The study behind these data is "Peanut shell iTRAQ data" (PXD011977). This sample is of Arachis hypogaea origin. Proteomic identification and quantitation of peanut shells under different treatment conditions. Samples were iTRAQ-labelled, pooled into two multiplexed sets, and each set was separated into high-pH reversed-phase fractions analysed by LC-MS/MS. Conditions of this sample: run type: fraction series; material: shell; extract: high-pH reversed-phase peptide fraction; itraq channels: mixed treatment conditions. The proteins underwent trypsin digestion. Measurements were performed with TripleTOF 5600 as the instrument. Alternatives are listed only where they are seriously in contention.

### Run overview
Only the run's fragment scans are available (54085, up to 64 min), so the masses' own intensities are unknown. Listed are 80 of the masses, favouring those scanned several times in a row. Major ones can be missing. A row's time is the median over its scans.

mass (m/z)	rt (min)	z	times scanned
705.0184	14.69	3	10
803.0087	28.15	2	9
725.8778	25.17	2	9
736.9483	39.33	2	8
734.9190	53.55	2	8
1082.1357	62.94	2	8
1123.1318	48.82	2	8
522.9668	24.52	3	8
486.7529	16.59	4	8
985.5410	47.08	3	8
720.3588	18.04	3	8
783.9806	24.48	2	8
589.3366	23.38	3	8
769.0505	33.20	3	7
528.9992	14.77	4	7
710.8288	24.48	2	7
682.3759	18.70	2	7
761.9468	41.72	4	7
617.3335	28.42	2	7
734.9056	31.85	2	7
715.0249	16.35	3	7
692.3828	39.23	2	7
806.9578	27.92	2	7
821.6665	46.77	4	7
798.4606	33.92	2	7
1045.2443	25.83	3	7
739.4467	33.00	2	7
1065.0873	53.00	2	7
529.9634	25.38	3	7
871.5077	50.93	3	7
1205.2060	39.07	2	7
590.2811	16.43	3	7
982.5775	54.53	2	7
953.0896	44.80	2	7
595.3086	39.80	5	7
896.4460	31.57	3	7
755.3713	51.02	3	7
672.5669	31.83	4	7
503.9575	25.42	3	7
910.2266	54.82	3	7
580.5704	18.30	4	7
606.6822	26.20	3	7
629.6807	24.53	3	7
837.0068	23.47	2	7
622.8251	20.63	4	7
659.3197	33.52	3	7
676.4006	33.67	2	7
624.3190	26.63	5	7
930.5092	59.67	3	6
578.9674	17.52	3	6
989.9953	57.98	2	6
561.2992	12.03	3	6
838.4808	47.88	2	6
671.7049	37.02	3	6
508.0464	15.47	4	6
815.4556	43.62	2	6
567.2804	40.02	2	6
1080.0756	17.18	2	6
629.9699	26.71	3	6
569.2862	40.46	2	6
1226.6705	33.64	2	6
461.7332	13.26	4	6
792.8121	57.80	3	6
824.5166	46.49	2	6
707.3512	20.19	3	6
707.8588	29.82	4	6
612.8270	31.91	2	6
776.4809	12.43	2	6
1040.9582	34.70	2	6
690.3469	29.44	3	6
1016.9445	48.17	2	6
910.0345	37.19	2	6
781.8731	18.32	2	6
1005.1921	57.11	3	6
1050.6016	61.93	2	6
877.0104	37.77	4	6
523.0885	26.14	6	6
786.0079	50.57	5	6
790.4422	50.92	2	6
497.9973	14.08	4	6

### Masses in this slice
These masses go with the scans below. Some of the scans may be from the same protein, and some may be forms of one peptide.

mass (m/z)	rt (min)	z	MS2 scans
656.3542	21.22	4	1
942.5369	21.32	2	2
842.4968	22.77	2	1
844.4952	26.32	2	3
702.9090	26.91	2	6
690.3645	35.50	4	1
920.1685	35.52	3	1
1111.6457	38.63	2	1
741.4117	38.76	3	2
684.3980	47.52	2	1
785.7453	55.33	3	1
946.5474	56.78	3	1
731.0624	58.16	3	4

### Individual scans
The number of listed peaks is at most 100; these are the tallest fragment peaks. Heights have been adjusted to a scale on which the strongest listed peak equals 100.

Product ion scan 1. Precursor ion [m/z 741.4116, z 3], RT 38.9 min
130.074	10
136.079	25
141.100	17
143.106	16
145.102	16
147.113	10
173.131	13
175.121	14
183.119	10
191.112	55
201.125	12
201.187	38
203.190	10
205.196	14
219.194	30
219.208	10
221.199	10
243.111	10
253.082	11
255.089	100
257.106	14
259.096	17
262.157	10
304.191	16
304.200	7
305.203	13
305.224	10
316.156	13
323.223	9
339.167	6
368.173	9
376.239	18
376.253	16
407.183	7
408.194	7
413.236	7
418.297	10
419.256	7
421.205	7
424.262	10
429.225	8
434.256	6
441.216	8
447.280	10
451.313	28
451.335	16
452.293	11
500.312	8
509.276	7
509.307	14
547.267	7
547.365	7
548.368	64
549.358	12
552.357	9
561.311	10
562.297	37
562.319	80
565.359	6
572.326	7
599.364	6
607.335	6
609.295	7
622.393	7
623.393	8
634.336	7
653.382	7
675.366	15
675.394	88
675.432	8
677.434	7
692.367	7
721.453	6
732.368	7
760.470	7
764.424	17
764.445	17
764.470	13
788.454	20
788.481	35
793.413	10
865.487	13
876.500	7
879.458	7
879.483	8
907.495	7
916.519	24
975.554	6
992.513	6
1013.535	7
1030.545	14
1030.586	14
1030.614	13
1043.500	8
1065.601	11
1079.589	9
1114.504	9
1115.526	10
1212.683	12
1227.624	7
Peak identities: b_1 (376.253), b_2 (447.280), y_1 (451.313), y_2 (548.368), b_3 (562.319), b_4 (675.394), y_4 (764.445), b_5 (788.481), y_5 (879.483), b_7 (1030.586), y_7 (1079.589), b_9-H2O (1212.683)
Possible sequences:
1) [+304.2054]-AADLLQNLSLDSEPK[+304.2054] (secure)
Source protein: YTH domain-containing family protein (Ahy_A06g029265, A0A445CSR0)

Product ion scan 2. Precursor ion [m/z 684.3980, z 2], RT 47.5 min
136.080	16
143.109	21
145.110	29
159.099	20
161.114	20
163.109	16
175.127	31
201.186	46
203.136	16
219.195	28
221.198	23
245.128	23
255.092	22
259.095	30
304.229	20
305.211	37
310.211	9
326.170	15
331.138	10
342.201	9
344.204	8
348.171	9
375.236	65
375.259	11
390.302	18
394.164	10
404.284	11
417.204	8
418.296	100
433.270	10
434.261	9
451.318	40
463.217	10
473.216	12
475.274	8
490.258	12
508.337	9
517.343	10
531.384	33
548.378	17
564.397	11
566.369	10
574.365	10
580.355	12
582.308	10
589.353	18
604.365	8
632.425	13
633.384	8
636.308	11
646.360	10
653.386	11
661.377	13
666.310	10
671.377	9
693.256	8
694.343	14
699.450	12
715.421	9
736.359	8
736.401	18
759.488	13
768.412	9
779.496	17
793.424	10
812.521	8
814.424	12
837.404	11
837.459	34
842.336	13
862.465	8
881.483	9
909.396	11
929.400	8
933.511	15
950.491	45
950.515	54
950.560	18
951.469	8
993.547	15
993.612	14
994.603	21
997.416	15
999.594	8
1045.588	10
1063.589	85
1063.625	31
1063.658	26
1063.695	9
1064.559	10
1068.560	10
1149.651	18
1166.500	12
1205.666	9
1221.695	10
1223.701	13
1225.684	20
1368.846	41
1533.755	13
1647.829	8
Peak identities: y_2-NH3 (245.128), whole tag (305.211), y_3 (375.236), a_1 (390.302), b_1 (418.296), int TFVD (463.217), y_4 (490.258), b_2 (531.384), b_3 (632.425), y_6 (736.401), b_4 (779.496), y_7 (837.459), y_8-NH3 (933.511), y_8 (950.515)
Possible sequences:
1) [+304.2054]-LLTFVDLSR (favoured)
Source protein: non-specific serine/threonine protein kinase (Ahy_B01g053256, A0A445ARI9), if the peptide is right

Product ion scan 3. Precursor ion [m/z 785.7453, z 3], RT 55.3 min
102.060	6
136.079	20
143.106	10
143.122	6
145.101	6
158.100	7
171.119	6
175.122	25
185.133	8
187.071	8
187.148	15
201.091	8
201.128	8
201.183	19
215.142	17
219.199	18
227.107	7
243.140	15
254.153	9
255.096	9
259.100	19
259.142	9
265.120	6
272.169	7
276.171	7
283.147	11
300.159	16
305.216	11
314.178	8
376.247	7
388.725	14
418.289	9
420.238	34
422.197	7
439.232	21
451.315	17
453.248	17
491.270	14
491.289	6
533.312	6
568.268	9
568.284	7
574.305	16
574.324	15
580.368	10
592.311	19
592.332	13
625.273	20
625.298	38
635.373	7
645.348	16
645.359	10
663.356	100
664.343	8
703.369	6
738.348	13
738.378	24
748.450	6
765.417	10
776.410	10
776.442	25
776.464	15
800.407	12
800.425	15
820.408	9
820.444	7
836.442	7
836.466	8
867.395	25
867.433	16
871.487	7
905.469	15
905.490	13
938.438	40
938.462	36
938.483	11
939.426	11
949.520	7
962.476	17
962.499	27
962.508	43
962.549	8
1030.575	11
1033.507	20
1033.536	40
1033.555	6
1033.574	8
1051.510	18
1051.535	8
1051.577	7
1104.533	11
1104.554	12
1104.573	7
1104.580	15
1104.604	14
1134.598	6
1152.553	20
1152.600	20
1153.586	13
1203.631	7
Peak identities: y_2-NH3 (259.142), y_2 (276.171), b_1 (420.238), y_3-NH3 (422.197), y_3 (439.232), b_2 (491.270), y_4 (568.268), y_10-NH3^2 (568.284), b_3-H2O (574.305), b_3 (592.332), y_5 (625.298), b_4-H2O (645.348), b_4 (663.356), y_6 (738.378), a_5 (748.450), b_5 (776.442), y_7 (867.433), b_6 (905.490), y_8 (938.462), b_7 (962.508), y_9-H2O (1033.536), b_8 (1033.555), y_9 (1051.535), b_9 (1104.580), y_10-H2O (1134.598), y_10 (1152.600), b_10 (1203.631)
Possible sequences:
1) [+304.2054]-DATALEGAAVTLAELGEYTR (secure)
Source protein: Tetratricopeptide repeat-like domain-containing protein (Ahy_B04g068927, A0A444ZB36)

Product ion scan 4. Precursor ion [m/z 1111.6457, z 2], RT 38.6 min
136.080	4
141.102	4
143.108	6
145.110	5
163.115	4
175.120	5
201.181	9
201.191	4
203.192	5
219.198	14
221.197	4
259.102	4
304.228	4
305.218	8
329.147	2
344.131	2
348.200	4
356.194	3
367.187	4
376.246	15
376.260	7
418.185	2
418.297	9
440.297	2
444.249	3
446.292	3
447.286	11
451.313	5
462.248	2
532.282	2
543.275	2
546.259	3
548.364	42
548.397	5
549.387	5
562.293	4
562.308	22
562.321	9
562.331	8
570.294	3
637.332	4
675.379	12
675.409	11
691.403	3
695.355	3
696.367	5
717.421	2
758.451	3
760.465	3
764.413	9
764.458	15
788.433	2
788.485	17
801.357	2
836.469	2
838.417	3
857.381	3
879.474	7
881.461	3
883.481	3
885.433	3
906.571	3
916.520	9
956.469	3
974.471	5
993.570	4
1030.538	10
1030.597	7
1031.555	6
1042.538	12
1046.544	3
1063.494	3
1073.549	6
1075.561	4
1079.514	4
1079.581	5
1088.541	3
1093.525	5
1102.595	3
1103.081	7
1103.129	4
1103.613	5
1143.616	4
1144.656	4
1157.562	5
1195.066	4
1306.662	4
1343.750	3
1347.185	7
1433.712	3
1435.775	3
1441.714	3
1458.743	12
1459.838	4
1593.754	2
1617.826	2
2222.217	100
Same neutral mass as scan 1, in a different charge state and at about the same time. The peaks in common include scan 1's b_4, b_5, b_7, y_1, y_2, y_4, y_5 and y_7.
Peak identities: int LQN (356.194), b_1 (376.246), b_2 (447.286), y_1 (451.313), y_2 (548.364), b_3 (562.308), b_4 (675.409), y_4 (764.458), b_5 (788.485), y_5 (879.474), b_7 (1030.597), y_7 (1079.581), p-NH3^2 (1103.129)
Possible sequences:
1) [+304.2054]-AADLLQNLSLDSEPK[+304.2054] (secure)
Source protein: YTH domain-containing family protein (Ahy_A06g029265, A0A445CSR0)

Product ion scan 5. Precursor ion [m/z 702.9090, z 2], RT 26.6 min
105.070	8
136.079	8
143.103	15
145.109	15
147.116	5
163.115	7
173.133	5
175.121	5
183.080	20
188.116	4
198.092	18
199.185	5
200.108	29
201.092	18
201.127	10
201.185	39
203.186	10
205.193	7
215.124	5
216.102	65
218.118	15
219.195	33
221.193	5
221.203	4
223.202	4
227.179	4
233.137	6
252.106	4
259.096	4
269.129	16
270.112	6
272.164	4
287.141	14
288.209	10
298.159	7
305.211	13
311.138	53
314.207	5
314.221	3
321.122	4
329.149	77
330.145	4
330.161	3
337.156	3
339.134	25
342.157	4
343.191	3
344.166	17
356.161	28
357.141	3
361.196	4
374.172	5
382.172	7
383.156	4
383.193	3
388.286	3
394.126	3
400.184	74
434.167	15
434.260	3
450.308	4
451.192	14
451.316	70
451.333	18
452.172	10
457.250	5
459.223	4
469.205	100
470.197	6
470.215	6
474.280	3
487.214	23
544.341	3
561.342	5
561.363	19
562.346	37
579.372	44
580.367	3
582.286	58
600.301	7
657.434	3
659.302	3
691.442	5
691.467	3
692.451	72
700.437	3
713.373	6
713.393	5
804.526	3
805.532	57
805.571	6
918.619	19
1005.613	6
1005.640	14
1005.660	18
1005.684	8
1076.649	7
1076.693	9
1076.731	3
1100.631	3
Peak identities: whole tag (305.211), b_3-H2O (311.138), int SLL (314.207), b_3 (329.149), b_4-H2O (382.172), b_4-NH3 (383.156), b_4 (400.184), y_1 (451.316), b_5-H2O (469.205), b_5-NH3 (470.197), b_5 (487.214), y_2-H2O (561.363), y_2-NH3 (562.346), y_2 (579.372), b_6-H2O (582.286), b_6 (600.301), y_3 (692.451), b_7 (713.373), y_4 (805.532), y_5 (918.619), y_6 (1005.660), y_7 (1076.693)
Possible sequences:
1) [+42.0106]-ASQASLLLQK[+304.2054] (secure)
Source protein: E2 ubiquitin-conjugating enzyme (Ahy_A03g016760, Q06H22)

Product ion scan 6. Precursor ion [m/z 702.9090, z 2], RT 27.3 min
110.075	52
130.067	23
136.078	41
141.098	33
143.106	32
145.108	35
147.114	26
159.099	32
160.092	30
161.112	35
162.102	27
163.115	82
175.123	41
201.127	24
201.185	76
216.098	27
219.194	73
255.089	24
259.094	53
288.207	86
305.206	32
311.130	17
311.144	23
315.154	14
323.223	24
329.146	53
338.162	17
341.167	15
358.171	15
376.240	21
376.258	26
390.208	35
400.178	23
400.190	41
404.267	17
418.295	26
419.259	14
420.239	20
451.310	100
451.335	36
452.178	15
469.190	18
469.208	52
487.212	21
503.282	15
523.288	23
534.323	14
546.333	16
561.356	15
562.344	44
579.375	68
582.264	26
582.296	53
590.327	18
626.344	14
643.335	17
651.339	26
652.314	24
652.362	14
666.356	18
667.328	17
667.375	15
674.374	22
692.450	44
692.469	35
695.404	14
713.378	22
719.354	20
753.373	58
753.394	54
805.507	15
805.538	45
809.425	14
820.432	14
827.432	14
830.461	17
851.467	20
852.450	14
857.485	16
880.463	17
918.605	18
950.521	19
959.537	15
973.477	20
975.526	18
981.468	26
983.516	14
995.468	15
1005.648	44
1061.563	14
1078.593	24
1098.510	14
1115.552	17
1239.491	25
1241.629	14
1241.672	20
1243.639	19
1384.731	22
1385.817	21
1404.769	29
Same precursor as scan 5. Recurring here: that scan's b_4, b_5, b_7, y_1, y_2, y_4, y_5 and y_6.
Peak identities: b_3-H2O (311.130), b_3 (329.146), b_4 (400.178), y_1 (451.310), b_5-H2O (469.208), b_5 (487.212), y_2-NH3 (562.344), y_2 (579.375), b_6-H2O (582.296), y_3 (692.469), b_7 (713.378), y_4 (805.538), b_8-NH3 (809.425), y_5 (918.605), y_6 (1005.648)
Possible sequences:
1) [+42.0106]-ASQASLLLQK[+304.2054] (secure)
Source protein: E2 ubiquitin-conjugating enzyme (Ahy_A03g016760, Q06H22)

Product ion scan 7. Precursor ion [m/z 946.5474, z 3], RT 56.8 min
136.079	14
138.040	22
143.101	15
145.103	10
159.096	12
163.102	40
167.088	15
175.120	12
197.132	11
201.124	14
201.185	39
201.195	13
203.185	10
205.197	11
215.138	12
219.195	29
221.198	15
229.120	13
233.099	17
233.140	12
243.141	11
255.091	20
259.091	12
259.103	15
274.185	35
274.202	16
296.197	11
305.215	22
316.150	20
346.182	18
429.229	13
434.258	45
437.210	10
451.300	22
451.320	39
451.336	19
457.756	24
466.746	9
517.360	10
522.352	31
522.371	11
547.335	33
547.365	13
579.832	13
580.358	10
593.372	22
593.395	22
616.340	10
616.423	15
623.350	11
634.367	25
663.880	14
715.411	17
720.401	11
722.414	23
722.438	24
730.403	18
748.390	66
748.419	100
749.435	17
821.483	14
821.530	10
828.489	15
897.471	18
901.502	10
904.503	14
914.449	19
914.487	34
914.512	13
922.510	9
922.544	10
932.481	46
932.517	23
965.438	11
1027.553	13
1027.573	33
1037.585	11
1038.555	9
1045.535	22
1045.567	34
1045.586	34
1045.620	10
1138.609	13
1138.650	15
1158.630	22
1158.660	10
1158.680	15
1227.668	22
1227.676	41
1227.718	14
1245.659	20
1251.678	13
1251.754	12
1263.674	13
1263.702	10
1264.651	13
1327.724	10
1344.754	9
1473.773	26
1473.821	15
Peak identities: whole tag (305.215), int SVE (316.150), b_1 (434.258), y_1 (451.320), y_2 (522.352), b_2 (547.335), y_3 (593.395), b_3 (634.367), y_4 (722.438), b_4-H2O (730.403), b_4 (748.419), a_6 (904.503), b_6-H2O (914.487), y_6 (922.544), b_6 (932.481), b_7-H2O (1027.573), y_7 (1037.585), b_7 (1045.586), y_8 (1138.609), b_8 (1158.660), b_9-H2O (1227.676), b_10-NH3 (1327.724), b_10 (1344.754), b_11 (1473.821)
Possible sequences:
1) [+304.2054]-EISNPSLLSVEIITDTVEAAK[+304.2054] (secure)
Source protein: Uncharacterized protein (Ahy_A04g020840, A0A445DIP1)

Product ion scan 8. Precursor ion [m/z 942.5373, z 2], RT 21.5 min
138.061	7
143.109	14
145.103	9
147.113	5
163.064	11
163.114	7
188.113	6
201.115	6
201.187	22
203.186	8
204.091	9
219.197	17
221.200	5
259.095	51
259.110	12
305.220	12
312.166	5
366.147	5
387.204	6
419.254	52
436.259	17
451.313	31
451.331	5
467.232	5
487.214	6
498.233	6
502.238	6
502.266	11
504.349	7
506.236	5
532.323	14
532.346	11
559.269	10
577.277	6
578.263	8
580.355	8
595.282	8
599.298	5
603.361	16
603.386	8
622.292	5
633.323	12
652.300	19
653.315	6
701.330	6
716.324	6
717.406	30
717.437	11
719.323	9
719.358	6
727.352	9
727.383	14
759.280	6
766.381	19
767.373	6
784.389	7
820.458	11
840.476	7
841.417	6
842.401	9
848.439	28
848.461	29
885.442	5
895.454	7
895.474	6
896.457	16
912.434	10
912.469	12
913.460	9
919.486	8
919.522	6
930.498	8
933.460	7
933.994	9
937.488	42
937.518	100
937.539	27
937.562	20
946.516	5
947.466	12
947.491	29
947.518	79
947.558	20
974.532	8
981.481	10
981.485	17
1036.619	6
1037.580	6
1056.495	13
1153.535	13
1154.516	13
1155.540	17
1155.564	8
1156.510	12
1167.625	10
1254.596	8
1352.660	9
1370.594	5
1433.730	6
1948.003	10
Peak identities: b_1 (419.254), y_1 (451.313), int PPYE (487.214), a_2 (504.349), b_2 (532.346), y_2 (580.355), b_3 (603.386), b_4 (717.406), a_5 (820.458), y_4 (840.476), b_5 (848.461), y_5-H2O (919.522), b_6-NH3 (930.498), p-NH3^2 (933.994), y_5 (937.539), b_6 (947.518), y_7 (1167.625), b_10 (1433.730)
Possible sequences:
1) [+304.2054]-NIANMVPPYEK[+304.2054] (secure)
Source protein: Carbonic anhydrase (Ahy_B03g062761, A0A444ZV68)

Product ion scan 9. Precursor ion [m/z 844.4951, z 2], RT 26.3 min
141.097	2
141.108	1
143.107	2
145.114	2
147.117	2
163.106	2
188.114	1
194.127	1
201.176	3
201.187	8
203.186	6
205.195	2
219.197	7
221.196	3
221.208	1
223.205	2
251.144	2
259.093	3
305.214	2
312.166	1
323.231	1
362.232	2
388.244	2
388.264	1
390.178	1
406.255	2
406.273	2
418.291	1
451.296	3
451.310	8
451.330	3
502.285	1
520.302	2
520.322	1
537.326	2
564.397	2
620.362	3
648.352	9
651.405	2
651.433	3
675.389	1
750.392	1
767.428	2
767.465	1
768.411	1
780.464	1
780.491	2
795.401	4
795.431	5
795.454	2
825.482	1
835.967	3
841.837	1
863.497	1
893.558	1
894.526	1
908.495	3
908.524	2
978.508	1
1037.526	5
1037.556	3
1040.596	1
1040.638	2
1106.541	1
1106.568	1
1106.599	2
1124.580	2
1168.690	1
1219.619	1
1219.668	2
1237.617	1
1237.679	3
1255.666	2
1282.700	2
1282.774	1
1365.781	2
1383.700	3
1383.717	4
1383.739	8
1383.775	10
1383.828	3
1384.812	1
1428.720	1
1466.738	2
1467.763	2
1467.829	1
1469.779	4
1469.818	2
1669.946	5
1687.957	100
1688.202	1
Peak identities: whole tag (305.214), b_1 (406.255), y_1 (451.310), b_2-H2O (502.285), b_2 (520.302), y_2 (564.397), a_3 (620.362), b_3 (648.352), y_3 (651.433), a_4 (767.428), y_4 (780.464), b_4 (795.431), p-NH3^2 (835.967), y_5 (893.558), b_5 (908.524), b_6 (1037.556), y_6 (1040.638), b_7-H2O (1106.568), b_7 (1124.580), y_7 (1168.690), b_8-H2O (1219.668), b_8 (1237.679)
Possible sequences:
1) [+304.2054]-TNQFLESLK[+304.2054] (secure)
Source protein: Coatomer subunit delta (Ahy_A09g041969, A0A445BEC7)

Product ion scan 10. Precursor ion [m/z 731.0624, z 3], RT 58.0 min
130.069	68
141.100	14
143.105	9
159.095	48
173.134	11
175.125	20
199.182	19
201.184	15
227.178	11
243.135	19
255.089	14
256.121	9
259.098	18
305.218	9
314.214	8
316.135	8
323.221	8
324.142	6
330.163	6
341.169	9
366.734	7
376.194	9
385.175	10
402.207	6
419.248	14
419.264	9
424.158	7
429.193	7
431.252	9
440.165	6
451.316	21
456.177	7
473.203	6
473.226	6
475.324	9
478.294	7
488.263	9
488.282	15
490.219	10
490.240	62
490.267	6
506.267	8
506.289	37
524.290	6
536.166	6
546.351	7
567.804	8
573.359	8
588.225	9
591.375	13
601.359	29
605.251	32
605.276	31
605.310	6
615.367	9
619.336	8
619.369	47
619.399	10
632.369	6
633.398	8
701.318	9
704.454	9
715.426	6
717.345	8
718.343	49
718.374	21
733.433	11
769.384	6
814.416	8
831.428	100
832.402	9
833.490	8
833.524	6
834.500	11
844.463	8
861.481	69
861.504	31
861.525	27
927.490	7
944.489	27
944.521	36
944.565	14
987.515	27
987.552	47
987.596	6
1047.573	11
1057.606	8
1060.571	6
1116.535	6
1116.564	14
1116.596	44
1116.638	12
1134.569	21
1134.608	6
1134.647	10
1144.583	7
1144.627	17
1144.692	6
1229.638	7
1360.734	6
Peak identities: y_3 (376.194), b_1 (419.248), y_4-NH3 (473.203), a_2 (478.294), b_2-H2O (488.282), y_4 (490.240), b_2 (506.289), a_3 (591.375), b_3-H2O (601.359), b_3 (619.369), y_6-NH3 (701.318), b_4-NH3 (715.426), y_6 (718.343), y_7-NH3 (814.416), y_7 (831.428), b_5-NH3 (844.463), b_5 (861.504), y_8-NH3 (927.490), y_8 (944.521), b_6 (1047.573), y_9 (1057.606), b_7-H2O (1116.596), b_7 (1134.608), y_10 (1144.627)
Possible sequences:
1) [+304.2054]-NSILEWSILLIDNSNR (secure)
Source protein: Coatomer subunit delta (Ahy_A09g041969, A0A445BEC7)

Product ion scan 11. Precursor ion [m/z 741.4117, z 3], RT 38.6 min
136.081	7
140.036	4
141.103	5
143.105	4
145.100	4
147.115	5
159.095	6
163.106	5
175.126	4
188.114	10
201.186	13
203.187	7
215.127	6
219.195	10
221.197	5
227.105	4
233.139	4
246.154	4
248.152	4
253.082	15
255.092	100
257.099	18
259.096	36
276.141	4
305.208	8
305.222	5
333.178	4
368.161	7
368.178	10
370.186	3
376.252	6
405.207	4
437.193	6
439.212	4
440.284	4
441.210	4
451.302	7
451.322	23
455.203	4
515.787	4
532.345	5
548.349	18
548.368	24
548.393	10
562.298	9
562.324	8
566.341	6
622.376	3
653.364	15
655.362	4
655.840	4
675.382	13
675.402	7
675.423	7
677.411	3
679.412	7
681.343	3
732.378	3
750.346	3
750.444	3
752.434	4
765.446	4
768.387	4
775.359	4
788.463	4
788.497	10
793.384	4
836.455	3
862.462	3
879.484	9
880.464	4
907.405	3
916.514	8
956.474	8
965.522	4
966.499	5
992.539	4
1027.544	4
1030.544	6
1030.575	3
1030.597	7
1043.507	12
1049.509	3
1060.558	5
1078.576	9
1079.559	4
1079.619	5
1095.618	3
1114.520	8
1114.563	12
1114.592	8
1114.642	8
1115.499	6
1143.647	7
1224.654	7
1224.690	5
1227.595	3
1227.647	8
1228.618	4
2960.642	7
Same precursor as scan 1 and at about the same time. Shared peaks include scan 1's b_1, b_3, b_4, b_5, b_7, y_1, y_2 and y_5.
Peak identities: b_1 (376.252), y_1 (451.322), y_2 (548.368), b_3 (562.324), b_4 (675.402), y_3 (677.411), y_11-H2O^2 (765.446), b_5 (788.497), y_5-NH3 (862.462), y_5 (879.484), y_6 (992.539), b_7 (1030.575), b_8 (1143.647)
Possible sequences:
1) [+304.2054]-AADLLQNLSLDSEPK[+304.2054] (probable)
Source protein: YTH domain-containing family protein (Ahy_A06g029265, A0A445CSR0)

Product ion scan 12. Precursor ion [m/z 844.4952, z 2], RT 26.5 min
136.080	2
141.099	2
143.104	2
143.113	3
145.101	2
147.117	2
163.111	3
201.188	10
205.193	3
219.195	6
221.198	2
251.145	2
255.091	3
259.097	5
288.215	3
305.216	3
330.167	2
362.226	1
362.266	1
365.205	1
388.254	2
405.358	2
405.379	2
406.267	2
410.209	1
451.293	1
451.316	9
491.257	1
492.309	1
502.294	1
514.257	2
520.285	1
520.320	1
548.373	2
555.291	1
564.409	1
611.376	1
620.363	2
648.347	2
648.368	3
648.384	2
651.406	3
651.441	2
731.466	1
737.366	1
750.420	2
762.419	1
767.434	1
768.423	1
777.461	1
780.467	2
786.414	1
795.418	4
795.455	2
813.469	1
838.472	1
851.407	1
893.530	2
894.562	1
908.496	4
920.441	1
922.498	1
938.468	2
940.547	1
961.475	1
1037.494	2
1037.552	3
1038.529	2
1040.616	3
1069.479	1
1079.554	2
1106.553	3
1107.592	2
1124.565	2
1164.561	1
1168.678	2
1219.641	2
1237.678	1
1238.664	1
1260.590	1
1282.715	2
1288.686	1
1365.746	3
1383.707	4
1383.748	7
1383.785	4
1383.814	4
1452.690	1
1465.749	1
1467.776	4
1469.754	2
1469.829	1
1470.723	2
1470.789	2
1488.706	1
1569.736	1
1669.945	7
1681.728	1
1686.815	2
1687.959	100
Same precursor as scan 9 and at about the same time. The peaks in common include that scan's b_6, b_8, y_1, y_2, y_3, y_4, y_6 and y_7.
Peak identities: b_1 (406.267), y_1 (451.316), a_2 (492.309), b_2-H2O (502.294), y_2 (564.409), a_3 (620.363), b_3 (648.368), y_3 (651.441), a_4 (767.434), y_4 (780.467), b_4 (795.418), b_6 (1037.552), y_6 (1040.616), y_7 (1168.678), b_8-H2O (1219.641), b_8 (1237.678), y_8 (1282.715)
Possible sequences:
1) [+304.2054]-TNQFLESLK[+304.2054] (probable)
Source protein: Coatomer subunit delta (Ahy_A09g041969, A0A445BEC7)

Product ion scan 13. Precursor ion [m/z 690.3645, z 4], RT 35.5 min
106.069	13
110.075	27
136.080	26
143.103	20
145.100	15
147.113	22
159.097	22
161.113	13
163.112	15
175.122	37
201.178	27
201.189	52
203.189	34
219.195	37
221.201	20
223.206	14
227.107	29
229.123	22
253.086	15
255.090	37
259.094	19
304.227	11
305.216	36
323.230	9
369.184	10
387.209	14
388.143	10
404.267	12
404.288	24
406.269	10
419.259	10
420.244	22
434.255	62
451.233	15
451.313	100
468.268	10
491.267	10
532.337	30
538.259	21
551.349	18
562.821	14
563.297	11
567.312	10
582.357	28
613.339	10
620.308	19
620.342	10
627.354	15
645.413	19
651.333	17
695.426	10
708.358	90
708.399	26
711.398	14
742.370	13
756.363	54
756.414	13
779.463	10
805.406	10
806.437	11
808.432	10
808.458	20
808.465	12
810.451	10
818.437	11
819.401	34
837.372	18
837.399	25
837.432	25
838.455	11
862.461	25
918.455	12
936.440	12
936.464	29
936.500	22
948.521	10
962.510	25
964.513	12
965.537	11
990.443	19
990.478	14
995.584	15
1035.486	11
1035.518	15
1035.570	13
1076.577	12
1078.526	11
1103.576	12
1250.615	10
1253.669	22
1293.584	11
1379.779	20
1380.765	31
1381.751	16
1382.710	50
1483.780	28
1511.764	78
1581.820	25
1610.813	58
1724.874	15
Peak identities: y_1 (175.122), b_1 (434.255), y_3 (451.233), y_4 (538.259), b_4^2 (562.821), b_5^2 (627.354), y_5 (651.333), y_6 (708.358), y_7-H2O (819.401), y_7 (837.399), b_9^2 (862.461), y_8-H2O (918.455), y_8 (936.464), b_3 (995.584), y_9 (1035.518), b_5 (1253.669), b_6 (1382.710), b_7 (1511.764), b_8 (1610.813)
Possible sequences:
1) [+304.2054]-EK[+304.2054]EEEEEVLVVEGISFER (secure)
Source protein: Tyrosinase copper-binding domain-containing protein (Ahy_B10g101017, A0A444WYG1)

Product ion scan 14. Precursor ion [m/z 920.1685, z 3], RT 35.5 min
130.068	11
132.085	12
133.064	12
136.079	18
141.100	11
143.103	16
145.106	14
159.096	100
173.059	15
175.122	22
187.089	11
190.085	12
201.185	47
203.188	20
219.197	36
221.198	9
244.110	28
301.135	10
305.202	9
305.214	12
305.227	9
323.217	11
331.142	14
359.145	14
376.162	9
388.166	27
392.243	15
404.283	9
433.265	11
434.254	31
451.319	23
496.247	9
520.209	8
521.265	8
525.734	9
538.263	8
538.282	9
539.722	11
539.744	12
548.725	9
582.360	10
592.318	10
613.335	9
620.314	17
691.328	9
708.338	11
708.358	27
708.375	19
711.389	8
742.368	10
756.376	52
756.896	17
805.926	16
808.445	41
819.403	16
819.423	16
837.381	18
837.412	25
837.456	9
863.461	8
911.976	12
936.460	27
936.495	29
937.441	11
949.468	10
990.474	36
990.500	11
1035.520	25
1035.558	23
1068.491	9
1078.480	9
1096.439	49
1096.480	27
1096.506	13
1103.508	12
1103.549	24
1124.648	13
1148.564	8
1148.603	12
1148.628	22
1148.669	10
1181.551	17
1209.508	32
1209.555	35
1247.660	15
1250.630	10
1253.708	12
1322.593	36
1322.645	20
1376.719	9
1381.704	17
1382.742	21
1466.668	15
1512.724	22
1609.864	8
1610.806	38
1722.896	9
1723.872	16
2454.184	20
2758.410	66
The same neutral mass as scan 13, at another charge and at about the same time. Recurring here: that scan's b_1, b_8, y_1, y_4, y_6 and y_7.
Peak identities: y_1 (175.122), whole tag (305.214), b_1 (434.254), y_4 (538.263), y_6-NH3 (691.328), y_6 (708.375), b_7^2 (756.376), b_8^2 (805.926), y_7-H2O (819.403), y_7 (837.412), y_8 (936.495), y_9 (1035.558), b_4 (1124.648), y_10 (1148.628), b_5 (1253.708), y_12 (1376.719), b_6 (1382.742), b_8 (1610.806)
Possible sequences:
1) [+304.2054]-EK[+304.2054]EEEEEVLVVEGISFER (secure)
Source protein: Tyrosinase copper-binding domain-containing protein (Ahy_B10g101017, A0A444WYG1)

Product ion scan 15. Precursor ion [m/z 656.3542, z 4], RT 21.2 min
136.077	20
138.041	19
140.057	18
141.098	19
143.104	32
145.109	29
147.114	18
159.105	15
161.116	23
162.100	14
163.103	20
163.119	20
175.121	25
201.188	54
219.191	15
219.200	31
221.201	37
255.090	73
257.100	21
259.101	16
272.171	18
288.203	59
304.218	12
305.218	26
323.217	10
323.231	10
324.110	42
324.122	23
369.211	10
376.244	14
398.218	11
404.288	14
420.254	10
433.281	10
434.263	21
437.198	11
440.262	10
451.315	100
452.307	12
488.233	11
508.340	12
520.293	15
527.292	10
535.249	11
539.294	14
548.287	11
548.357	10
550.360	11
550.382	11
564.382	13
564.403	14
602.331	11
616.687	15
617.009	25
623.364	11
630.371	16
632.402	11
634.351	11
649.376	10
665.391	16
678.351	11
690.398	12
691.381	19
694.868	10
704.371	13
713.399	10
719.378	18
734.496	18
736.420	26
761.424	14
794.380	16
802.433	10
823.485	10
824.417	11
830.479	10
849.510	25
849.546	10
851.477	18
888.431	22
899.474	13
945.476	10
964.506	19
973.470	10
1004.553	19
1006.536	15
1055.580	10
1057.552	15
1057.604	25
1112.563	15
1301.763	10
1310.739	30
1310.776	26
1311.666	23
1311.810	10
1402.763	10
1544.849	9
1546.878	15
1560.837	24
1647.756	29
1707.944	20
Peak identities: y_1 (451.315), y_2 (564.403), b_8^2 (602.331), b_10^2 (694.868), y_4 (734.496), b_4 (761.424), b_13^2 (824.417), b_15^2 (888.431), b_17^2 (973.470), y_18-H2O^2 (1057.604), y_12-NH3 (1402.763)
Possible sequences:
1) [+304.2054]-DANRPFPTGQSGDAGIGLLK[+304.2054] (probable)
Source protein: a variant or close relative of Coatomer subunit delta (Ahy_A09g041969, A0A445BEC7)

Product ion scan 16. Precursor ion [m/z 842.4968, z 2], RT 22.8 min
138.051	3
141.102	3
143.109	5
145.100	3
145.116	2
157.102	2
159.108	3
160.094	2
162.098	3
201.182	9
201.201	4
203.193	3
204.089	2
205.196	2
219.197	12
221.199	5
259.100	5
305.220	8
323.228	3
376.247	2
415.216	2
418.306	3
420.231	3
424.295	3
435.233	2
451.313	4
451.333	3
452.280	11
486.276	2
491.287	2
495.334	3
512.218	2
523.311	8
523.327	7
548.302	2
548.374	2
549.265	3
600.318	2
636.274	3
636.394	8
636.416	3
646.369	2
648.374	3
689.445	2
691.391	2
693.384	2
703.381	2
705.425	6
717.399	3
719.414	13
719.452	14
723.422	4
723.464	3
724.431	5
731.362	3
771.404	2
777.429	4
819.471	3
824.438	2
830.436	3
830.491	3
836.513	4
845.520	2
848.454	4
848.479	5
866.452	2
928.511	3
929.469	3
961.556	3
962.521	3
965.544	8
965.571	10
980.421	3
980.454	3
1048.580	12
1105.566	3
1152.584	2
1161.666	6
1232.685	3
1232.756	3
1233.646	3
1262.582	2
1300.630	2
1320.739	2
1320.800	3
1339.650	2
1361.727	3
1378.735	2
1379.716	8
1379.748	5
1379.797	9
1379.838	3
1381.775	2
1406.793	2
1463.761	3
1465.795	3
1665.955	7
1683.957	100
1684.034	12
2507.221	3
Peak identities: y_1 (451.313), b_1 (452.280), b_2 (523.311), b_3 (636.394), b_4-H2O (705.425), y_4 (719.414), b_4 (723.422), b_5 (836.513), y_5 (848.479), y_6 (961.556), b_6 (965.571), y_7 (1048.580), y_8 (1161.666), y_9 (1232.685), b_9 (1233.646)
Possible sequences:
1) [+304.2054]-FALSIEPGNK[+304.2054] (secure)
Source protein: hydroxyacylglutathione hydrolase (Ahy_B08g094318, A0A444Y8H8)

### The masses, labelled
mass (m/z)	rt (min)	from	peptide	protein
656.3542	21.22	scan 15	[+304.2054]-DANRPFPTGQSGDAGIGLLK[+304.2054]	a variant or close relative of Coatomer subunit delta (A0A445BEC7)
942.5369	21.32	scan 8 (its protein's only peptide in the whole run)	[+304.2054]-NIANMVPPYEK[+304.2054]	Carbonic anhydrase (A0A444ZV68) (rests on one peptide)
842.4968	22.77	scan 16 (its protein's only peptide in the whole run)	[+304.2054]-FALSIEPGNK[+304.2054]	hydroxyacylglutathione hydrolase (A0A444Y8H8) (rests on one peptide)
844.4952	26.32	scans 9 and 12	[+304.2054]-TNQFLESLK[+304.2054]	Coatomer subunit delta (A0A445BEC7)
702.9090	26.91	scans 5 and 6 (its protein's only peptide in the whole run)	[+42.0106]-ASQASLLLQK[+304.2054]	E2 ubiquitin-conjugating enzyme (Q06H22) (rests on one peptide)
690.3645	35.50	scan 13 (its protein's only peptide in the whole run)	[+304.2054]-EK[+304.2054]EEEEEVLVVEGISFER	Tyrosinase copper-binding domain-containing protein (A0A444WYG1) (rests on one peptide)
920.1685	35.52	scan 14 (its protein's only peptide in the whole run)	[+304.2054]-EK[+304.2054]EEEEEVLVVEGISFER	Tyrosinase copper-binding domain-containing protein (A0A444WYG1) (rests on one peptide)
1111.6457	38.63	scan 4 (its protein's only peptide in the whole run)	[+304.2054]-AADLLQNLSLDSEPK[+304.2054]	YTH domain-containing family protein (A0A445CSR0) (rests on one peptide)
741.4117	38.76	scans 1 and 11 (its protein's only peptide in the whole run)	[+304.2054]-AADLLQNLSLDSEPK[+304.2054]	YTH domain-containing family protein (A0A445CSR0) (rests on one peptide)
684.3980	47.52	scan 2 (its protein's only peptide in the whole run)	[+304.2054]-LLTFVDLSR (uncertain)	non-specific serine/threonine protein kinase (A0A445ARI9), if the peptide is right (rests on one peptide)
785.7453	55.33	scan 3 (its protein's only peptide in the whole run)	[+304.2054]-DATALEGAAVTLAELGEYTR	Tetratricopeptide repeat-like domain-containing protein (A0A444ZB36) (rests on one peptide)
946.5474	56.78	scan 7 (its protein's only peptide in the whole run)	[+304.2054]-EISNPSLLSVEIITDTVEAAK[+304.2054]	Uncharacterized protein (A0A445DIP1) (rests on one peptide)
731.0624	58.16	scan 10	[+304.2054]-NSILEWSILLIDNSNR	Coatomer subunit delta (A0A445BEC7)

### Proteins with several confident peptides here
- Scans 9, 10, 12 and 15: 3 peptides of Coatomer subunit delta (Ahy_A09g041969, A0A445BEC7) or of its close relatives.